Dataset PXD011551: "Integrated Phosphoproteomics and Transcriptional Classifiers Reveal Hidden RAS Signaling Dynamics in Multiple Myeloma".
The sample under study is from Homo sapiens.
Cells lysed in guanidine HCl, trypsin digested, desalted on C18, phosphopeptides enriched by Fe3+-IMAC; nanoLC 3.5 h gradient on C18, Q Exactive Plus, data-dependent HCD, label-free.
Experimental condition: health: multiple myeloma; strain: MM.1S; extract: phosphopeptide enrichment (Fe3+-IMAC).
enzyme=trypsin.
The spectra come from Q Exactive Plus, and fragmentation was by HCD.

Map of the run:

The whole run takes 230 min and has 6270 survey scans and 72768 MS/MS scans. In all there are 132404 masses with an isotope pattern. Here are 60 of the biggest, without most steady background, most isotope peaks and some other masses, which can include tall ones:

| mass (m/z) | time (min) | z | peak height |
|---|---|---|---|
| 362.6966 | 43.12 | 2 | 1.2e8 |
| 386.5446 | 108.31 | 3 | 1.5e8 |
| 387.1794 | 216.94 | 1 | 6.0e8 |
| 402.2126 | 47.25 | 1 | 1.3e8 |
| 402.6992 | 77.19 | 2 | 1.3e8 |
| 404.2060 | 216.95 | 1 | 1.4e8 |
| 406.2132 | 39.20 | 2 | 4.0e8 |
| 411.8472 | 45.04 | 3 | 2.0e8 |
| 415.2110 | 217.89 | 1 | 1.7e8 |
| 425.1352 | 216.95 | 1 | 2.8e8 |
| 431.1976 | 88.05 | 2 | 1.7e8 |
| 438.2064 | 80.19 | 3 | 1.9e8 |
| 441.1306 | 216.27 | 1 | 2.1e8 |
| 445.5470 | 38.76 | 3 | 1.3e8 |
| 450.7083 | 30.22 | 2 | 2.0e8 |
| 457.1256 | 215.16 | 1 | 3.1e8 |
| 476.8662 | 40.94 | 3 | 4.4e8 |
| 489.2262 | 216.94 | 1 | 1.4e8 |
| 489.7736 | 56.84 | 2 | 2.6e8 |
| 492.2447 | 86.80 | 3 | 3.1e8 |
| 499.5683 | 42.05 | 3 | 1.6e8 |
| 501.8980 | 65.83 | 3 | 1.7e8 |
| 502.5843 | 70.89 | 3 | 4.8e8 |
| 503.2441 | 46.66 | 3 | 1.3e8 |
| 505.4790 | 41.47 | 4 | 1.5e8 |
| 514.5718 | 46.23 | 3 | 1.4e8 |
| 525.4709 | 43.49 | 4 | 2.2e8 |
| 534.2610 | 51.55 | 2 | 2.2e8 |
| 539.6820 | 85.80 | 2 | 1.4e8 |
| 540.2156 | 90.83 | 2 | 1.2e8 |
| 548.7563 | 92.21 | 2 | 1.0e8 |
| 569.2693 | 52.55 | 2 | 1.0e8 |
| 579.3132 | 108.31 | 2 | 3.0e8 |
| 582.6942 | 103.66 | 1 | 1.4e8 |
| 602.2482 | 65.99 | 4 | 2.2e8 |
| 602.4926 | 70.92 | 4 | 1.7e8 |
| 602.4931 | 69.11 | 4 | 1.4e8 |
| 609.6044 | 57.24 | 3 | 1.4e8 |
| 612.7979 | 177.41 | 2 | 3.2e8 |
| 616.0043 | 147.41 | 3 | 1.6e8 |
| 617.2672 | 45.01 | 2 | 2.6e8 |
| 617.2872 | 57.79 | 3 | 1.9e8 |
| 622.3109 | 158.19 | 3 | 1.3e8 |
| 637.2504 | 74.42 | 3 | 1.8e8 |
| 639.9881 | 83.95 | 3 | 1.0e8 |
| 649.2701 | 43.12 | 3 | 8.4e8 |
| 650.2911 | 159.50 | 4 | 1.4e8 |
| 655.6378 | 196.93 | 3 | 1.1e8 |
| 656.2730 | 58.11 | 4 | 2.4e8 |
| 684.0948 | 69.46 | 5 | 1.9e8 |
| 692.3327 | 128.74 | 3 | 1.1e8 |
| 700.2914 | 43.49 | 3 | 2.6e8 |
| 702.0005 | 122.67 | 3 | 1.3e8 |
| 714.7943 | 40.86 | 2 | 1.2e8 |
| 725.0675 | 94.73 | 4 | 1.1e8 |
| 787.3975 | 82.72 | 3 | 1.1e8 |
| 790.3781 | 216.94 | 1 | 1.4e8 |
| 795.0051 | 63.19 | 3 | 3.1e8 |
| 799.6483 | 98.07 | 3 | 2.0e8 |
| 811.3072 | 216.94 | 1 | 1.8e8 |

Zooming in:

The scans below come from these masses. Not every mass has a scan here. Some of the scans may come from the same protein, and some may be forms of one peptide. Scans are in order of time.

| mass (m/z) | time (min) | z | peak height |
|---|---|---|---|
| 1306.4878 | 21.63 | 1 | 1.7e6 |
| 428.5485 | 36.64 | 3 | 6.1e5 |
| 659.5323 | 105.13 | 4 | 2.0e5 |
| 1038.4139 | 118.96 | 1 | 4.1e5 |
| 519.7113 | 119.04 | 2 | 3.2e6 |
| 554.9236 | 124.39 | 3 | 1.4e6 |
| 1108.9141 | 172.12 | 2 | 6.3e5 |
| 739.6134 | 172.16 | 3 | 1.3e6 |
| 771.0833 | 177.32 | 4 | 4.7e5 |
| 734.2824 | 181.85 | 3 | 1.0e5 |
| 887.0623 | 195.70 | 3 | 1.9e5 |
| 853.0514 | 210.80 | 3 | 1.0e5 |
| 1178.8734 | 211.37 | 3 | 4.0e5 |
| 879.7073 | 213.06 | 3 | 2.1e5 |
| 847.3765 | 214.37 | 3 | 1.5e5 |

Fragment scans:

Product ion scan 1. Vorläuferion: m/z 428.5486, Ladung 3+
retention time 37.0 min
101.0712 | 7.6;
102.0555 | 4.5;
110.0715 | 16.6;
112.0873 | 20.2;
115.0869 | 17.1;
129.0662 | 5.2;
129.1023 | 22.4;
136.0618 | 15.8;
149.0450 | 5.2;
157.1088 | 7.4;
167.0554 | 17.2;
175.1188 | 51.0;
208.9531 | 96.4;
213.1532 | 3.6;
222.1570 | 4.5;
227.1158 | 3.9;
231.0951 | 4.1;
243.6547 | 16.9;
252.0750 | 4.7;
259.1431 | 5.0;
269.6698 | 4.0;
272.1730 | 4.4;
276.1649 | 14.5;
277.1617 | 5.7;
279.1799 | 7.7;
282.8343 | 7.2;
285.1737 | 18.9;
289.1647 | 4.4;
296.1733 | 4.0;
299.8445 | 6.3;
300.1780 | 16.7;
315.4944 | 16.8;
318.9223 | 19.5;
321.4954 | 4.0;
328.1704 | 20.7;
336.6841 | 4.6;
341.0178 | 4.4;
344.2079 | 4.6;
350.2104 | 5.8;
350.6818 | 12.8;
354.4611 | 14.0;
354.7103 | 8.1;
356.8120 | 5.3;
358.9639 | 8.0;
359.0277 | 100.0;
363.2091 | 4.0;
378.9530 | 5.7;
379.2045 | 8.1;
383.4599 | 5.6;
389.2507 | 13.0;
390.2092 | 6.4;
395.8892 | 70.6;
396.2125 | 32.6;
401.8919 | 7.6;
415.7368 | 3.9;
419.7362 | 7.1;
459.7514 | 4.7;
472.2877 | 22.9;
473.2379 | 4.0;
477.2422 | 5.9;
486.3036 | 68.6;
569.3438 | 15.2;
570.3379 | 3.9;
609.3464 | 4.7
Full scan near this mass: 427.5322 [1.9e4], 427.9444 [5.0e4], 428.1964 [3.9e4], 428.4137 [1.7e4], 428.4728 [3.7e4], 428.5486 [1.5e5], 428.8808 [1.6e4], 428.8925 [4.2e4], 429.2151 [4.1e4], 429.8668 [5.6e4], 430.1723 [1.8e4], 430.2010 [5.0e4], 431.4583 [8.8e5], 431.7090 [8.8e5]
Candidate: QFS[+79.9663]QARPLTR
Confidence in the match: 0.25
Other candidates: another sequence or form (prob. 0.75)
Fragment matches: 101.0712 = a1, 112.0873 = imm(R-NH3), 157.1088 = y1-H2O, 175.1188 = y1, 243.6547 = y4(2+), 259.1431 = y2-NH3, 276.1649 = y2, 350.6818 = b6-H3PO4(2+), 389.2507 = y3, 395.8892 = parent-H3PO4(3+), 486.3036 = y4

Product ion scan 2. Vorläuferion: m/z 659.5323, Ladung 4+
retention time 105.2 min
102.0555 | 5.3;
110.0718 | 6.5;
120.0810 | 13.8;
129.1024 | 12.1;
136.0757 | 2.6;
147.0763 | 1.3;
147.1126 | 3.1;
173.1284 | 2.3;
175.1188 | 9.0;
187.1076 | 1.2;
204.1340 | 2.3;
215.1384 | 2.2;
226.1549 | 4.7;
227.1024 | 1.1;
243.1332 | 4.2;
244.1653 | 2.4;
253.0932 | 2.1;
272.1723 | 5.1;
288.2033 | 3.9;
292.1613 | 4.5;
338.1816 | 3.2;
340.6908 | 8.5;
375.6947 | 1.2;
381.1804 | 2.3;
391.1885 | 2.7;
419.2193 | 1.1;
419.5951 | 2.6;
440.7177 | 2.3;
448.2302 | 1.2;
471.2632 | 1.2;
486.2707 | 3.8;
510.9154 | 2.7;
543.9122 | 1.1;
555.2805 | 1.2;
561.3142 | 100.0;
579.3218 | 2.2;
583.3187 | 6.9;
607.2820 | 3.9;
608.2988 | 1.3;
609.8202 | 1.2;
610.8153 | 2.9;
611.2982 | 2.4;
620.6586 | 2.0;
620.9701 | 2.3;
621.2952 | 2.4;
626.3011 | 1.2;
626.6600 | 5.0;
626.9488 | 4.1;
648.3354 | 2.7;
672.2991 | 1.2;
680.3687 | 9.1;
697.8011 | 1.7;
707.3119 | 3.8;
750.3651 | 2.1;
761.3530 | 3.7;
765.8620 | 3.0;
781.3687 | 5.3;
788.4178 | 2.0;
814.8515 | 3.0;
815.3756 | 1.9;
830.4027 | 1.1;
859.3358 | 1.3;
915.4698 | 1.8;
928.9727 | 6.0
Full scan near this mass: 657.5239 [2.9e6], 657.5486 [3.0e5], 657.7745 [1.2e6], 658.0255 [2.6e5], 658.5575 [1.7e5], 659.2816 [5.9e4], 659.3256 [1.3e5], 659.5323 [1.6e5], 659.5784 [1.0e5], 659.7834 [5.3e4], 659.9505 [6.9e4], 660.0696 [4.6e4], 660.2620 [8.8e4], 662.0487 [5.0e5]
Candidate: SLHAES[+79.9663]PGFSQASRHT[+79.9663]PETSYGK at M+1
Confidence in the match: 0.60
Other candidates: SLHAES[+79.9663]PGFSQAS[+79.9663]RHTPETSYGK at M+1 (prob. 0.25); another sequence or form (prob. 0.15)
Fragment matches (best match): 102.0555 = imm(E), 110.0718 = imm(H), 120.0810 = imm(F), 129.1024 = y1-H2O, 136.0757 = imm(Y), 147.1126 = y1, 173.1284 = a2, 187.1076 = y2-NH3, 204.1340 = y2, 338.1816 = b3, 381.1804 = b8-H3PO4(2+), 391.1885 = y7(2+), 555.2805 = y5, 607.2820 = b6-H3PO4, 707.3119 = y12(2+), 761.3530 = b8-H3PO4, 765.8620 = y14-H3PO4(2+), 781.3687 = y7, 814.8515 = y14(2+), 859.3358 = b8

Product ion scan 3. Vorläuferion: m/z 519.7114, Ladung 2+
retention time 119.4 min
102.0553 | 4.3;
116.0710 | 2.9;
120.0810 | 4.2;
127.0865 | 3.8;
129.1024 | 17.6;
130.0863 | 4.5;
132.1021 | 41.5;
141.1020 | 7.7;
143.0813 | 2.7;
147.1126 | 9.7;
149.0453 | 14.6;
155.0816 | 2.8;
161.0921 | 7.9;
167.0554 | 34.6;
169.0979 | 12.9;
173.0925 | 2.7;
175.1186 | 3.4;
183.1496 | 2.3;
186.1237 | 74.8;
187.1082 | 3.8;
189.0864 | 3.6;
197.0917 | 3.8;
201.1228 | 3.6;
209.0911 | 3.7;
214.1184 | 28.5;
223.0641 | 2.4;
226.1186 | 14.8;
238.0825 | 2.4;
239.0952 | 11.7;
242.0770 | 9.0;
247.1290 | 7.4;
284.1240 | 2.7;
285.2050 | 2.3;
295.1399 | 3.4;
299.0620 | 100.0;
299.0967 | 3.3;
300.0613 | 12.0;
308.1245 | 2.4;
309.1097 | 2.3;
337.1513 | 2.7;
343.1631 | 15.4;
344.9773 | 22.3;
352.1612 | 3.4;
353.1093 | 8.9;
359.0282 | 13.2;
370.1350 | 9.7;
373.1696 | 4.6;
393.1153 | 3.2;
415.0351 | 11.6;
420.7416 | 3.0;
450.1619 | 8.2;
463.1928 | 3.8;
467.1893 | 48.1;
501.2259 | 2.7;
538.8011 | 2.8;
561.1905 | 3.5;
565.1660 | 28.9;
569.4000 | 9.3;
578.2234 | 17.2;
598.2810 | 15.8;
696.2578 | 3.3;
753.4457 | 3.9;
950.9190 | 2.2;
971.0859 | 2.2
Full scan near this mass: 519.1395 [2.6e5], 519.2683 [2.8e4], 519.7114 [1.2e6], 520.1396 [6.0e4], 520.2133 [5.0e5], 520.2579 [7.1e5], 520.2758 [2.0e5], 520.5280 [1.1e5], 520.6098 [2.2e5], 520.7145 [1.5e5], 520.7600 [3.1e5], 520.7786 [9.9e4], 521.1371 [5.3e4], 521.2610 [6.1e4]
Candidate: NVEPQS[+79.9663]GDL
Confidence in the match: 0.99
Fragment matches: 102.0553 = imm(E), 132.1021 = y1, 186.1237 = a2, 197.0917 = b2-NH3, 214.1184 = b2, 247.1290 = y2, 343.1631 = b3, 373.1696 = y4-H3PO4, 393.1153 = internal-PQS[+79.9663], 501.2259 = y5-H3PO4, 565.1660 = internal-PQS[+79.9663]GD, 598.2810 = y6-H3PO4, 696.2578 = y6

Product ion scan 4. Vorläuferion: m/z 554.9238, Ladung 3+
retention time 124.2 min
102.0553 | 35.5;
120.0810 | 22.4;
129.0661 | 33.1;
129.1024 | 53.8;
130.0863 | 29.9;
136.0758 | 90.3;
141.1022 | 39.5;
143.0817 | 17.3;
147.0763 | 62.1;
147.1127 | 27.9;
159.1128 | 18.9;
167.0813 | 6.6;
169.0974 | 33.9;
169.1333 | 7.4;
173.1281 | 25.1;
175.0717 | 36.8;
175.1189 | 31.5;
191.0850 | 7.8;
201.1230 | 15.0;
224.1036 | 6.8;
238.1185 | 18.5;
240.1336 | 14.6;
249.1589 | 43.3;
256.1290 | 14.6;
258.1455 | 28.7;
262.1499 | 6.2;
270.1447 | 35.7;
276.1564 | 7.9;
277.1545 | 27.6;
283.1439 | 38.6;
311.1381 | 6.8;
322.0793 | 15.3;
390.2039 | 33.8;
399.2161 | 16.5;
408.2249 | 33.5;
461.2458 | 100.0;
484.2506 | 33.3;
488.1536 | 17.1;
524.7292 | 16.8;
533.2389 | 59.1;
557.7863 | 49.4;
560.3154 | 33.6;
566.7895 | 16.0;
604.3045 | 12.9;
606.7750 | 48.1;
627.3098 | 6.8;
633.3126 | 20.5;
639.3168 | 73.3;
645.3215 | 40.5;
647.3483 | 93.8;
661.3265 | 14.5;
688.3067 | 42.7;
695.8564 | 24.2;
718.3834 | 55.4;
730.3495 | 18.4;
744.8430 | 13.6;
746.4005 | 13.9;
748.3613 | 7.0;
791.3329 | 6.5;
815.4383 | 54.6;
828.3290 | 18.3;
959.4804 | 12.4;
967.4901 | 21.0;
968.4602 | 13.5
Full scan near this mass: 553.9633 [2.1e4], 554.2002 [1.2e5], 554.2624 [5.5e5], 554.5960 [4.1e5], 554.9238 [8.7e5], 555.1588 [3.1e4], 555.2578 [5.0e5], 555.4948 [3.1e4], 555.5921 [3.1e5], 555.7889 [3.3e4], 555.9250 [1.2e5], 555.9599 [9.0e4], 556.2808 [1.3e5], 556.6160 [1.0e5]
Candidate: SSLYFPRS[+79.9663]PSANEK
Confidence in the match: 0.95
Fragment matches: 102.0553 = imm(E), 120.0810 = imm(F), 129.1024 = y1-H2O, 130.0863 = y1-NH3, 136.0758 = imm(Y), 147.0763 = a2, 147.1127 = y1, 173.1281 = internal-SL-CO, 175.0717 = b2, 201.1230 = internal-SL, 238.1185 = internal-PSA-H2O, 249.1589 = internal-LY-CO, 256.1290 = internal-PSA, 258.1455 = y2-H2O, 270.1447 = b3-H2O, 276.1564 = y2, 277.1545 = internal-LY, 283.1439 = internal-YF-CO, 311.1381 = internal-YF, 390.2039 = y3, 484.2506 = y9-H3PO4(2+), 524.7292 = y9-NH3(2+), 533.2389 = y9(2+), 557.7863 = y10-H3PO4(2+), 606.7750 = y10(2+), 627.3098 = y6-H2O, 639.3168 = y11-H3PO4(2+), 645.3215 = y6, 688.3067 = y11(2+), 695.8564 = y12-H3PO4(2+), 744.8430 = y12(2+), 967.4901 = y9-H3PO4

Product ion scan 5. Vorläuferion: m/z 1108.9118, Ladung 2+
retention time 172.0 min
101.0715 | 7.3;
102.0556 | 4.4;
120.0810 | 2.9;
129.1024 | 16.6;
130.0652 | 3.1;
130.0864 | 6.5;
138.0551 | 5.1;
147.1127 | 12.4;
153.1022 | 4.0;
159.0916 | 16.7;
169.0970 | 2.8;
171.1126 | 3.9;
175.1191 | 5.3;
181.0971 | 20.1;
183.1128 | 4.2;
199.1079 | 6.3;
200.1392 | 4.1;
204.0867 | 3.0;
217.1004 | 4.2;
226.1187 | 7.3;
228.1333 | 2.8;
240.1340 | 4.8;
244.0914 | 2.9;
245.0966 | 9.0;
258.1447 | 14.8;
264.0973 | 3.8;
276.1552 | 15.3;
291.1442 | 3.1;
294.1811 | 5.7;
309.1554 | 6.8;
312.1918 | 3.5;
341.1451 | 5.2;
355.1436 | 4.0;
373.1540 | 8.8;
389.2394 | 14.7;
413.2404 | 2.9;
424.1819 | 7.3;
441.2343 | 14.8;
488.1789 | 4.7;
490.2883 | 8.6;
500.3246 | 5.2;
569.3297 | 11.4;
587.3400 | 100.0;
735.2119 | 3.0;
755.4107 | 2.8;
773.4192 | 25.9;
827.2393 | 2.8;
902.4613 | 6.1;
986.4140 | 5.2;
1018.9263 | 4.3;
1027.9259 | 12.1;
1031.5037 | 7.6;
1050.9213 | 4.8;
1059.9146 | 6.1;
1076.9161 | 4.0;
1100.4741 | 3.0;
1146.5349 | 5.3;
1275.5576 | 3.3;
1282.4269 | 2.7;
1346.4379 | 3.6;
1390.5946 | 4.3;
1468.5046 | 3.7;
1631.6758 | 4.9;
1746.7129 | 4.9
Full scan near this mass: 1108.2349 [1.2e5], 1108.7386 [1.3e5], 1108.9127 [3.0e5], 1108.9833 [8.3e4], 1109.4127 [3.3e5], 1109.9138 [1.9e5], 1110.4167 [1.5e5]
Candidate: M[+15.9949]PQDGS[+79.9663]DDEDEEWPTLEK
Confidence in the match: 0.99
Fragment matches: 101.0715 = imm(Q), 102.0556 = imm(E), 129.1024 = y1-H2O, 130.0864 = y1-NH3, 147.1127 = y1, 159.0916 = imm(W), 171.1126 = internal-PT-CO, 181.0971 = b2-CH4SO, 199.1079 = internal-PT, 217.1004 = a2, 226.1187 = internal-PQ, 244.0914 = internal-QD, 245.0966 = b2, 258.1447 = y2-H2O, 276.1552 = y2, 294.1811 = internal-PTL-H2O, 309.1554 = b3-CH4SO, 312.1918 = internal-PTL, 341.1451 = internal-PQD, 355.1436 = b3-H2O, 373.1540 = b3, 389.2394 = y3, 424.1819 = b4-CH4SO, 441.2343 = internal-PTLE, 488.1789 = b4, 490.2883 = y4, 569.3297 = y5-H2O, 587.3400 = y5, 755.4107 = y6-H2O, 773.4192 = y6, 902.4613 = y7, 986.4140 = y17-H3PO4(2+), 1031.5037 = y8, 1076.9161 = parent-CH4SO(2+), 1146.5349 = y9, 1346.4379 = b12-H3PO4, 1390.5946 = y11, 1631.6758 = y14-H3PO4, 1746.7129 = y15-H3PO4

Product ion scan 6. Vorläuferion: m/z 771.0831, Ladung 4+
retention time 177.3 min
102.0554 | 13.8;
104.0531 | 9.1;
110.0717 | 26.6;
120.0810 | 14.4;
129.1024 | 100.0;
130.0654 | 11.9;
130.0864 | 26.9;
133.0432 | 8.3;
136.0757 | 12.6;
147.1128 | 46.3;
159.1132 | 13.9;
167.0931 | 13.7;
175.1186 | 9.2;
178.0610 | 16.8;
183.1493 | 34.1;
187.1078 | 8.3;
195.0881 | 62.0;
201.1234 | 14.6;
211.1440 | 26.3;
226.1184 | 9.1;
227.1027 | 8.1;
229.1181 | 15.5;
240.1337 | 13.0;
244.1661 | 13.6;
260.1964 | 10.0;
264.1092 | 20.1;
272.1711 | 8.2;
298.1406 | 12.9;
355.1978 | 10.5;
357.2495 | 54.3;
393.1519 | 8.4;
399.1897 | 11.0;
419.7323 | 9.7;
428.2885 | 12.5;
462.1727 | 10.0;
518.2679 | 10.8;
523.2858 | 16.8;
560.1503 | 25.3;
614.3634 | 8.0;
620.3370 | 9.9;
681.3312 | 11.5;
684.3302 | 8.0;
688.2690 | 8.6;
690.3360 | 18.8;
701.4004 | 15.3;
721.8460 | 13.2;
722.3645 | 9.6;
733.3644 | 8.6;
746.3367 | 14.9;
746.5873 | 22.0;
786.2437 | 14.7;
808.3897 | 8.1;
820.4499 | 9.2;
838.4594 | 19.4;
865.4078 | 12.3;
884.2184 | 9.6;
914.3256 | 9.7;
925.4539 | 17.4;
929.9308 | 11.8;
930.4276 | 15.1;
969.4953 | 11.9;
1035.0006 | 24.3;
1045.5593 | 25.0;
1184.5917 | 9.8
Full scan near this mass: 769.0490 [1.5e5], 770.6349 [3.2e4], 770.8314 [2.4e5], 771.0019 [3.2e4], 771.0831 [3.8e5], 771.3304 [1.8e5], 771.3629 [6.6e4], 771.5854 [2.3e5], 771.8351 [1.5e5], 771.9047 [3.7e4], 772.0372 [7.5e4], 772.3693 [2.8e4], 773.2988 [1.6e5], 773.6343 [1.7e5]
Candidate: GHS[+79.9663]ES[+79.9663]PEKPLEGNTC[+57.0215]LSQMHSWAPLK at M+1
Confidence in the match: 0.99
Fragment matches: 102.0554 = imm(E), 104.0531 = imm(M), 110.0717 = imm(H), 129.1024 = y1-H2O, 130.0864 = y1-NH3, 133.0432 = imm(C(cam)), 147.1128 = y1, 167.0931 = a2, 183.1493 = internal-PL-CO, 195.0881 = b2, 201.1234 = internal-LS, 211.1440 = internal-PL, 227.1027 = internal-PE, 260.1964 = y2, 264.1092 = b3-H3PO4, 355.1978 = internal-PEK, 357.2495 = y3, 393.1519 = b4-H3PO4, 419.7323 = y7(2+), 428.2885 = y4, 560.1503 = b5-H3PO4, 614.3634 = y5, 690.3360 = y18(3+), 701.4004 = y6, 746.3367 = parent-H3PO4(4+), 746.5873 = parent-H3PO4(4+) isotope, 786.2437 = b7-H3PO4, 808.3897 = y21(3+), 820.4499 = y7-H2O, 838.4594 = y7, 865.4078 = y15(2+), 884.2184 = b7, 914.3256 = b8-H3PO4, 929.9308 = y16(2+), 930.4276 = y16(2+) isotope, 969.4953 = y8, 1035.0006 = y18(2+), 1184.5917 = y10

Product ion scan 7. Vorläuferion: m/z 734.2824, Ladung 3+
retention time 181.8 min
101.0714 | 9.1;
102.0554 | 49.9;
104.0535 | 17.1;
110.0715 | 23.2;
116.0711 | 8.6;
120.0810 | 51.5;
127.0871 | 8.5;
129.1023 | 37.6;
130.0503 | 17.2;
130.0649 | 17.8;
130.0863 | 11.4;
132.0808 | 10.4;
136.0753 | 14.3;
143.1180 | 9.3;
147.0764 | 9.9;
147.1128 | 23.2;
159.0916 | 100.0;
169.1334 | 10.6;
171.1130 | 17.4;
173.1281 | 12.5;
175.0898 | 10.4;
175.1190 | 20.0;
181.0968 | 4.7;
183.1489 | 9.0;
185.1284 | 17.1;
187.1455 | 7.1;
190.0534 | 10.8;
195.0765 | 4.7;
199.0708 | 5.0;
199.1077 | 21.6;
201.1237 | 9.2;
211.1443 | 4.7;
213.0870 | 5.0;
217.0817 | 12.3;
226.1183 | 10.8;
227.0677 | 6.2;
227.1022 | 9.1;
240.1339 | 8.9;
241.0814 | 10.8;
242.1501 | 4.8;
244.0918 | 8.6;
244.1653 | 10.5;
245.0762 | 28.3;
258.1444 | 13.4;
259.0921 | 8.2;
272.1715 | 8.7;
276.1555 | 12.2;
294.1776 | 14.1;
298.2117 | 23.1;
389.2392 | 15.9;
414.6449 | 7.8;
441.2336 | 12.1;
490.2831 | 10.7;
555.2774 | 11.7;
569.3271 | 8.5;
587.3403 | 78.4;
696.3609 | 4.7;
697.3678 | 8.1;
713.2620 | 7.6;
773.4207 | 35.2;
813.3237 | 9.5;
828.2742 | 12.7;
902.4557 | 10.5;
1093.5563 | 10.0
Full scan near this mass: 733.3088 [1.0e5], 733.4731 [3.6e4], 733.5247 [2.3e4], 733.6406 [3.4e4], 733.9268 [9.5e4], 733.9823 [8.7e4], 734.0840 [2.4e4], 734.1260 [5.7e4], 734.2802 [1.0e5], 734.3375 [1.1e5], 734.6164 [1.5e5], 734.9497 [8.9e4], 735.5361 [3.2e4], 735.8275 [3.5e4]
Compared with scan 5, this peptide measures about 15.98 Da lighter. Shared peaks include scan 5's y1, y2, y3, y4, y5, y6 and y7.
Candidate: MPQDGS[+79.9663]DDEDEEWPTLEK
Confidence in the match: 0.99
Fragment matches: 101.0714 = imm(Q), 102.0554 = imm(E), 104.0535 = imm(M), 129.1023 = y1-H2O, 130.0863 = y1-NH3, 147.1128 = y1, 159.0916 = imm(W), 258.1444 = y2-H2O, 276.1555 = y2, 389.2392 = y3, 441.2336 = internal-PTLE, 490.2831 = y4, 569.3271 = y5-H2O, 587.3403 = y5, 713.2620 = b7-H3PO4, 773.4207 = y6, 902.4557 = y7

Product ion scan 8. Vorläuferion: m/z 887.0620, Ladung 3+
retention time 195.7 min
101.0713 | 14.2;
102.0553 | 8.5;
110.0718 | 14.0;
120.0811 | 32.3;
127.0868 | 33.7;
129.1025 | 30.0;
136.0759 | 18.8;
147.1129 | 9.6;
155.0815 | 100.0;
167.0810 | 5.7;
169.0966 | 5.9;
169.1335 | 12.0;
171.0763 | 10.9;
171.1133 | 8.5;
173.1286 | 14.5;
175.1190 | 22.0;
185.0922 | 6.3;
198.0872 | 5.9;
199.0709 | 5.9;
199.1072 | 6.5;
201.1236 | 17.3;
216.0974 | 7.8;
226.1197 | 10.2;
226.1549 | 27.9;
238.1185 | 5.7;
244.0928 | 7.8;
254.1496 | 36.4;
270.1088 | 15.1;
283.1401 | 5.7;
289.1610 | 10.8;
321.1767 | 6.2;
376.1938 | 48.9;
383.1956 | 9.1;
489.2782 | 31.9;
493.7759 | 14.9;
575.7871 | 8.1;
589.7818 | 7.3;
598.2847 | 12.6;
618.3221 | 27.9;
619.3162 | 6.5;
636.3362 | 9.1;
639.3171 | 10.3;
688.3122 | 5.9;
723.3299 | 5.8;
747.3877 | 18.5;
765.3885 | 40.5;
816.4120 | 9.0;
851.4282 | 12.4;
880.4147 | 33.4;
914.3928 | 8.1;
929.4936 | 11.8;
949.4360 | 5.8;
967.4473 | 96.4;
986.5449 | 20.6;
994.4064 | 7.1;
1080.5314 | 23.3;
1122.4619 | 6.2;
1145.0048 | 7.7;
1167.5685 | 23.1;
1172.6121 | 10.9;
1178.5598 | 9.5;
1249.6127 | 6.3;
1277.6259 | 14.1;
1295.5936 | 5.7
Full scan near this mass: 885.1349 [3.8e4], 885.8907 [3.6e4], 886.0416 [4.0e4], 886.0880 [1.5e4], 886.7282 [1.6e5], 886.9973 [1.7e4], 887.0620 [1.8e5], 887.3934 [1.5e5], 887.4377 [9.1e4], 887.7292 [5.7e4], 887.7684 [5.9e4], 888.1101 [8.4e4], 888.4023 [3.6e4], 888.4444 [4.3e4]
Candidate: GPVPGDLSQTS[+79.9663]EDQSLSDFEISNR at M+1
Confidence in the match: 0.65
Other candidates: GPVPGDLSQT[+79.9663]SEDQSLSDFEISNR at M+1 (prob. 0.20); GPVPGDLS[+79.9663]QTSEDQSLSDFEISNR at M+1 (prob. 0.10)
Fragment matches (best match): 101.0713 = imm(Q), 102.0553 = imm(E), 120.0811 = imm(F), 127.0868 = a2, 155.0815 = b2, 173.1286 = internal-LS-CO, 175.1190 = y1, 198.0872 = internal-SQ-H2O, 201.1236 = internal-LS, 216.0974 = internal-SQ, 226.1549 = a3, 244.0928 = internal-DQ, 254.1496 = b3, 270.1088 = internal-PGD, 289.1610 = y2, 376.1938 = y3, 383.1956 = y6(2+), 489.2782 = y4, 598.2847 = internal-PGDLSQ, 618.3221 = y5, 636.3362 = b7, 765.3885 = y6, 851.4282 = b9, 880.4147 = y7, 949.4360 = y8-H2O, 967.4473 = y8, 1080.5314 = y9, 1167.5685 = y10

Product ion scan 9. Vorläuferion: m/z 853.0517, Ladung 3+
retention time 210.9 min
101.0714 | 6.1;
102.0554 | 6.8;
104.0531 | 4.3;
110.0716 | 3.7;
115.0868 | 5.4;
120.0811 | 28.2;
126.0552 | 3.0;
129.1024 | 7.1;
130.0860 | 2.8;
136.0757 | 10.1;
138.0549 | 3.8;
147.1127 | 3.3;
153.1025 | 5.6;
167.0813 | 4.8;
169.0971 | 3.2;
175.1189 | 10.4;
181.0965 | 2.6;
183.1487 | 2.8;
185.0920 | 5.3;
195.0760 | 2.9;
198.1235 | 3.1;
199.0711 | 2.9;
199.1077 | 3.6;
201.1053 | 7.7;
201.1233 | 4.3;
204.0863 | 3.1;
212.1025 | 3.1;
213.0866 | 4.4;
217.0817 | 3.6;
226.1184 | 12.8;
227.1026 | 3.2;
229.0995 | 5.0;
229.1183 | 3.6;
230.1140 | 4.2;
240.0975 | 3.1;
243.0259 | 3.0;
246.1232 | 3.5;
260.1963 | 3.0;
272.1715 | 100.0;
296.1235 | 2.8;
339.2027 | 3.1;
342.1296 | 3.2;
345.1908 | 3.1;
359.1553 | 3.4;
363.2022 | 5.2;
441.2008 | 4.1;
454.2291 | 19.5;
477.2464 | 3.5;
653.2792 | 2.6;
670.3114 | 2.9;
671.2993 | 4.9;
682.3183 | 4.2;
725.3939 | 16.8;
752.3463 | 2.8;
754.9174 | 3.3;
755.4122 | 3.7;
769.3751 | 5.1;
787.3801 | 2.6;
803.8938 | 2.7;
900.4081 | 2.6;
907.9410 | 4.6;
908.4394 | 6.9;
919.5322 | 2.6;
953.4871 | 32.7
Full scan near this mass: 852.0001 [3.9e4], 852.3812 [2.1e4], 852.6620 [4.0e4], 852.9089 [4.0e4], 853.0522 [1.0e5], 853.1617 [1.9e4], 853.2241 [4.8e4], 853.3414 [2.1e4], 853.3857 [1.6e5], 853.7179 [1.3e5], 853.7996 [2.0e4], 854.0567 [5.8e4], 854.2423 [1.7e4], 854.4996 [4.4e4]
Candidate: QTEVETVMSEVS[+79.9663]GFPMPQLDPR
Confidence in the match: 0.70
Other candidates: QTEVETVMS[+79.9663]EVSGFPMPQLDPR (prob. 0.20)
Fragment matches (best match): 101.0714 = a1, 102.0554 = imm(E), 104.0531 = imm(M), 120.0811 = imm(F), 175.1189 = y1, 198.1235 = internal-PQ-CO, 199.0711 = internal-SE-H2O, 201.1053 = internal-PM-CO, 201.1233 = internal-TV, 212.1025 = b2-H2O, 213.0866 = b2-NH3, 217.0817 = internal-SE, 226.1184 = internal-PQ, 229.0995 = internal-PM, 229.1183 = internal-EV, 230.1140 = b2, 272.1715 = y2, 339.2027 = internal-PQL, 342.1296 = b3-NH3, 359.1553 = b3, 363.2022 = y6(2+), 441.2008 = b4-NH3, 454.2291 = internal-PQLD, 477.2464 = y8(2+), 670.3114 = b6-H2O, 682.3183 = internal-PMPQLD, 725.3939 = y6, 769.3751 = b7-H2O, 787.3801 = b7, 900.4081 = b8-H2O, 953.4871 = y8

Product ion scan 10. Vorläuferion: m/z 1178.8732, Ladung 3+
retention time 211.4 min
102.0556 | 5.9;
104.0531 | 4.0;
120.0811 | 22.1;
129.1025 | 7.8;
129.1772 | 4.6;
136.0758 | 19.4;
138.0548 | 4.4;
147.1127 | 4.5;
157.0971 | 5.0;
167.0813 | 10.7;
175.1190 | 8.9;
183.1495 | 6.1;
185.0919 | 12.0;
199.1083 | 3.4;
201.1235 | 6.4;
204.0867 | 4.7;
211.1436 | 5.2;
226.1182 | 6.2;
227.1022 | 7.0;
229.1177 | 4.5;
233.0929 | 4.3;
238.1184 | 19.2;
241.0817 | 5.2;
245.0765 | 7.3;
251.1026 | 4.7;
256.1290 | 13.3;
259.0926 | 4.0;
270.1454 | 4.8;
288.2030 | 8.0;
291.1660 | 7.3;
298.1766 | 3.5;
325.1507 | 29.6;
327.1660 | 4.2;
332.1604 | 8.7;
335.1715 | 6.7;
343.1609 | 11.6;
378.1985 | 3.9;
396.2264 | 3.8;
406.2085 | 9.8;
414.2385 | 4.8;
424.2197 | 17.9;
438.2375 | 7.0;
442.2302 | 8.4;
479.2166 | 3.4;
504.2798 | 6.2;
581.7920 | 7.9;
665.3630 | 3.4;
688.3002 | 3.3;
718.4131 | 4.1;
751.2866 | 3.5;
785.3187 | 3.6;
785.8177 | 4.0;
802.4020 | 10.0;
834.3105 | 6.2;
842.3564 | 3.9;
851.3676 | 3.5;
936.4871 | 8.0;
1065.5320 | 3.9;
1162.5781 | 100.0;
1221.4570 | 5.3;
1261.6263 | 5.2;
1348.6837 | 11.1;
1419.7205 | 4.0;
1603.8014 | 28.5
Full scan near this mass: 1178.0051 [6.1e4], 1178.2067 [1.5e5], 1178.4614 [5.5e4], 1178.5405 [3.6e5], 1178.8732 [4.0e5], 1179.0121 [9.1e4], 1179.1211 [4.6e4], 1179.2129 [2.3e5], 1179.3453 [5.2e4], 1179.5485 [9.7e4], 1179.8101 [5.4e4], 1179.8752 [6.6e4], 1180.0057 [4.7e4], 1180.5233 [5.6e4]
Candidate: YSVEASS[+79.9663]PGHGS[+79.9663]PLSSLLPSASVPESMTISELR at M+2
Confidence in the match: 0.45
Other candidates: YSVEAS[+79.9663]SPGHGS[+79.9663]PLSSLLPSASVPESMTISELR at M+2 (prob. 0.15); YSVEAS[+79.9663]S[+79.9663]PGHGSPLSSLLPSASVPESMTISELR at M+2 (prob. 0.10); YSVEASS[+79.9663]PGHGSPLSS[+79.9663]LLPSASVPESMTISELR at M+2 (prob. 0.05); another sequence or form (prob. 0.25)
Fragment matches (best match): 102.0556 = imm(E), 104.0531 = imm(M), 136.0758 = imm(Y), 157.0971 = internal-PS-CO, 167.0813 = internal-PS-H2O, 175.1190 = y1, 183.1495 = internal-PL-CO, 185.0919 = internal-PS, 199.1083 = internal-PE-CO, 201.1235 = internal-LS, 211.1436 = internal-PL, 227.1022 = internal-PE, 229.1177 = internal-VE, 233.0929 = b2-H2O, 238.1184 = internal-PSA-H2O, 251.1026 = b2, 256.1290 = internal-PSA, 288.2030 = y2, 298.1766 = internal-PLS, 332.1604 = b3-H2O, 343.1609 = internal-PSAS, 442.2302 = internal-PSASV, 479.2166 = b4, 504.2798 = y4, 581.7920 = y10(2+), 718.4131 = y6, 802.4020 = y15(2+), 936.4871 = y8, 1065.5320 = y9, 1162.5781 = y10, 1221.4570 = b12-H3PO4, 1261.6263 = y11, 1348.6837 = y12, 1419.7205 = y13, 1603.8014 = y15

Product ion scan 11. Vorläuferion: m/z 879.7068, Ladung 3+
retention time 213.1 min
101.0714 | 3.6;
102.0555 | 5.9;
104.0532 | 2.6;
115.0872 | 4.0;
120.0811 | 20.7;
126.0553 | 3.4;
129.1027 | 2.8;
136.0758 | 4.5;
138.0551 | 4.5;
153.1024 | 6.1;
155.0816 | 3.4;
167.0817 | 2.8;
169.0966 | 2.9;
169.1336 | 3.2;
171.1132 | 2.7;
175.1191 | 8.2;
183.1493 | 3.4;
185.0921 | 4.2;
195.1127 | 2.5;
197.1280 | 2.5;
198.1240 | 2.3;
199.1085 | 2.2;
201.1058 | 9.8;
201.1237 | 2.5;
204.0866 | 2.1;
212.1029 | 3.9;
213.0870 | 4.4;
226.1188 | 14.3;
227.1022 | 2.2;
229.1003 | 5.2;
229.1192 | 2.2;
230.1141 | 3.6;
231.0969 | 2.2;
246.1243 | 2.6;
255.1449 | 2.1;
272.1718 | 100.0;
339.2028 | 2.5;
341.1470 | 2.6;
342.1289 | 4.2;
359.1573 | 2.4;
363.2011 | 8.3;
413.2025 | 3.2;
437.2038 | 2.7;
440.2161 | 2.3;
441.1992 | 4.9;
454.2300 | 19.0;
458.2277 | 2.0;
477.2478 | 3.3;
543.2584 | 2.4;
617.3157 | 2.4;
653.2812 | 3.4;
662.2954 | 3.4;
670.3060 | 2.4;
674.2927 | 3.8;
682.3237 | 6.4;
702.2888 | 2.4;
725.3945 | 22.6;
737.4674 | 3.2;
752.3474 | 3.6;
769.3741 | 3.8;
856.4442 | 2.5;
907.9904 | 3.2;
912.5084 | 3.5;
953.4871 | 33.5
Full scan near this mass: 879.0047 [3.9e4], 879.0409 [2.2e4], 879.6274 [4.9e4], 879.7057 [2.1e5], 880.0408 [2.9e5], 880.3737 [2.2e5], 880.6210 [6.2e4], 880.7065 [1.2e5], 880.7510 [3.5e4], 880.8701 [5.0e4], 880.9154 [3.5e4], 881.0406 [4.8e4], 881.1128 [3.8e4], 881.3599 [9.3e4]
Candidate: QTEVET[+79.9663]VMSEVS[+79.9663]GFPMPQLDPR
Confidence in the match: 0.55
Other candidates: QTEVETVMS[+79.9663]EVS[+79.9663]GFPMPQLDPR (prob. 0.20); QTEVET[+79.9663]VMS[+79.9663]EVSGFPMPQLDPR (prob. 0.15)
Fragment matches (best match): 101.0714 = a1, 102.0555 = imm(E), 104.0532 = imm(M), 120.0811 = imm(F), 175.1191 = y1, 198.1240 = internal-PQ-CO, 201.1058 = internal-PM-CO, 201.1237 = internal-EV-CO, 212.1029 = b2-H2O, 213.0870 = b2-NH3, 226.1188 = internal-PQ, 229.1003 = internal-PM, 229.1192 = internal-EV, 230.1141 = b2, 231.0969 = internal-TE, 255.1449 = y2-NH3, 272.1718 = y2, 339.2028 = internal-PQL, 341.1470 = b3-H2O, 342.1289 = b3-NH3, 359.1573 = b3, 363.2011 = y6(2+), 440.2161 = b4-H2O, 441.1992 = b4-NH3, 454.2300 = internal-PQLD, 458.2277 = b4, 477.2478 = y8(2+), 670.3060 = b6-H3PO4, 682.3237 = internal-PMPQLD, 725.3945 = y6, 769.3741 = b7-H3PO4, 953.4871 = y8

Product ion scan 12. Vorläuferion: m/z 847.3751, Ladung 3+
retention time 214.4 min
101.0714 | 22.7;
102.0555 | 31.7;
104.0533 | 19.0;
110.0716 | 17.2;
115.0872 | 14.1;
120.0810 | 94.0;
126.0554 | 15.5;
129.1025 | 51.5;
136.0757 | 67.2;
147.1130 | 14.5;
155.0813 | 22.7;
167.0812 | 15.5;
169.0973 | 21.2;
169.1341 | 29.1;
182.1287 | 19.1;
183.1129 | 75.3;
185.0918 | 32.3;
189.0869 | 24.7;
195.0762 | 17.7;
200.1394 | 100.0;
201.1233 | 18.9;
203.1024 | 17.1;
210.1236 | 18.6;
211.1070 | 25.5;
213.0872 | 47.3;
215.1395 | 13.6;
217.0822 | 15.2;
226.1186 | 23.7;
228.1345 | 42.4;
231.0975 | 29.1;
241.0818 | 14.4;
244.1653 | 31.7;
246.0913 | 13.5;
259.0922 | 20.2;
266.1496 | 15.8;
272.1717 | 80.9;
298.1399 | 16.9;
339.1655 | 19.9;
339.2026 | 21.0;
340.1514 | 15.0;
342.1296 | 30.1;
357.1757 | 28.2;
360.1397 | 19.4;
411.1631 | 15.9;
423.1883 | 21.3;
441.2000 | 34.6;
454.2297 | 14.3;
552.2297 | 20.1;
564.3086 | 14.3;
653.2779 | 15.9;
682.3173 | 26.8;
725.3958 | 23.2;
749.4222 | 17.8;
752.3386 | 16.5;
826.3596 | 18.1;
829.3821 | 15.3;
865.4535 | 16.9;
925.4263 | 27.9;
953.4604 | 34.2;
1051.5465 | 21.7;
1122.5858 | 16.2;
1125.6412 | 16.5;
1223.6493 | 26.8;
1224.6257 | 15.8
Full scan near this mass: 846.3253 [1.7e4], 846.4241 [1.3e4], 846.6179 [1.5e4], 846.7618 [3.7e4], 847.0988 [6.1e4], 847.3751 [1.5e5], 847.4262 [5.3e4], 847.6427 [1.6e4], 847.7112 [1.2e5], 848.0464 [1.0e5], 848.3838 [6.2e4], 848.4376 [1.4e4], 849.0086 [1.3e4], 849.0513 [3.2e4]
Candidate: [-17.0265]-QTEVETVMSEVS[+79.9663]GFPMPQLDPR
Confidence in the match: 0.35
Other candidates: [-17.0265]-QTEVETVMS[+79.9663]EVSGFPMPQLDPR (prob. 0.15); [-17.0265]-QTEVET[+79.9663]VMSEVSGFPMPQLDPR (prob. 0.10); another sequence or form (prob. 0.40)
Fragment matches (best match): 101.0714 = imm(Q), 102.0555 = imm(E), 104.0533 = imm(M), 120.0810 = imm(F), 185.0918 = a2, 195.0762 = b2-H2O, 213.0872 = b2, 272.1717 = y2, 339.2026 = internal-PQL, 342.1296 = b3, 357.1757 = internal-QLD, 423.1883 = b4-H2O, 441.2000 = b4, 454.2297 = internal-PQLD, 552.2297 = b5-H2O, 653.2779 = b6-H2O, 725.3958 = y6

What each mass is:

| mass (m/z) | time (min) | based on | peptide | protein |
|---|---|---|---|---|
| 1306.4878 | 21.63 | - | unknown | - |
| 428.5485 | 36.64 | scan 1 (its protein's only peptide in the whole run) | QFS[+79.9663]QARPLTR (only a guess) | PHLDB1, if the peptide is right (rests on one peptide) |
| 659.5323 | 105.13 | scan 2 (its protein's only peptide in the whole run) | SLHAES[+79.9663]PGFSQASRHT[+79.9663]PETSYGK at M+1 (uncertain) | FCHSD2, if the peptide is right (rests on one peptide) |
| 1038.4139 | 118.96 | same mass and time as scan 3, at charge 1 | NVEPQS[+79.9663]GDL | SNX29 |
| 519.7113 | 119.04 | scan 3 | NVEPQS[+79.9663]GDL | SNX29 |
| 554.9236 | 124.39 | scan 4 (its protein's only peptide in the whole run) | SSLYFPRS[+79.9663]PSANEK | FCHSD2 (rests on one peptide) |
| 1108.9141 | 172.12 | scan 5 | M[+15.9949]PQDGS[+79.9663]DDEDEEWPTLEK | BYSL |
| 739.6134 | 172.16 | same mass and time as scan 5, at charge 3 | M[+15.9949]PQDGS[+79.9663]DDEDEEWPTLEK | BYSL |
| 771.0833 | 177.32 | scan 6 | GHS[+79.9663]ES[+79.9663]PEKPLEGNTC[+57.0215]LSQMHSWAPLK at M+1 | SNX29 |
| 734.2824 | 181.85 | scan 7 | MPQDGS[+79.9663]DDEDEEWPTLEK | BYSL |
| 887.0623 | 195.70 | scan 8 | GPVPGDLSQTS[+79.9663]EDQSLSDFEISNR at M+1 (site uncertain) | SNX29 |
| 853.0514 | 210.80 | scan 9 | QTEVETVMSEVS[+79.9663]GFPMPQLDPR (site uncertain) | BYSL |
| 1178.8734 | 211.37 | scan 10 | YSVEASS[+79.9663]PGHGS[+79.9663]PLSSLLPSASVPESMTISELR at M+2 (only a guess) | SNX29, if the peptide is right |
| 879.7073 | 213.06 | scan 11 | QTEVET[+79.9663]VMSEVS[+79.9663]GFPMPQLDPR (site uncertain) | BYSL |
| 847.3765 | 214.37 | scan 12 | [-17.0265]-QTEVETVMSEVS[+79.9663]GFPMPQLDPR (only a guess) | BYSL, if the peptide is right |

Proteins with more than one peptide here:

- Scans 3, 6 and 8: 3 peptides of Sorting nexin-29 (SNX29, Q8TEQ0). These scans cover residues 368-393, 632-655 and 805-813 of its 813 residues. Scan 10 may belong here too.
- Scans 5, 7, 9 and 11: 2 peptides of Bystin (BYSL, Q13895). These scans cover residues 93-110 and 159-180 of its 437 residues. Scan 12 may belong here too.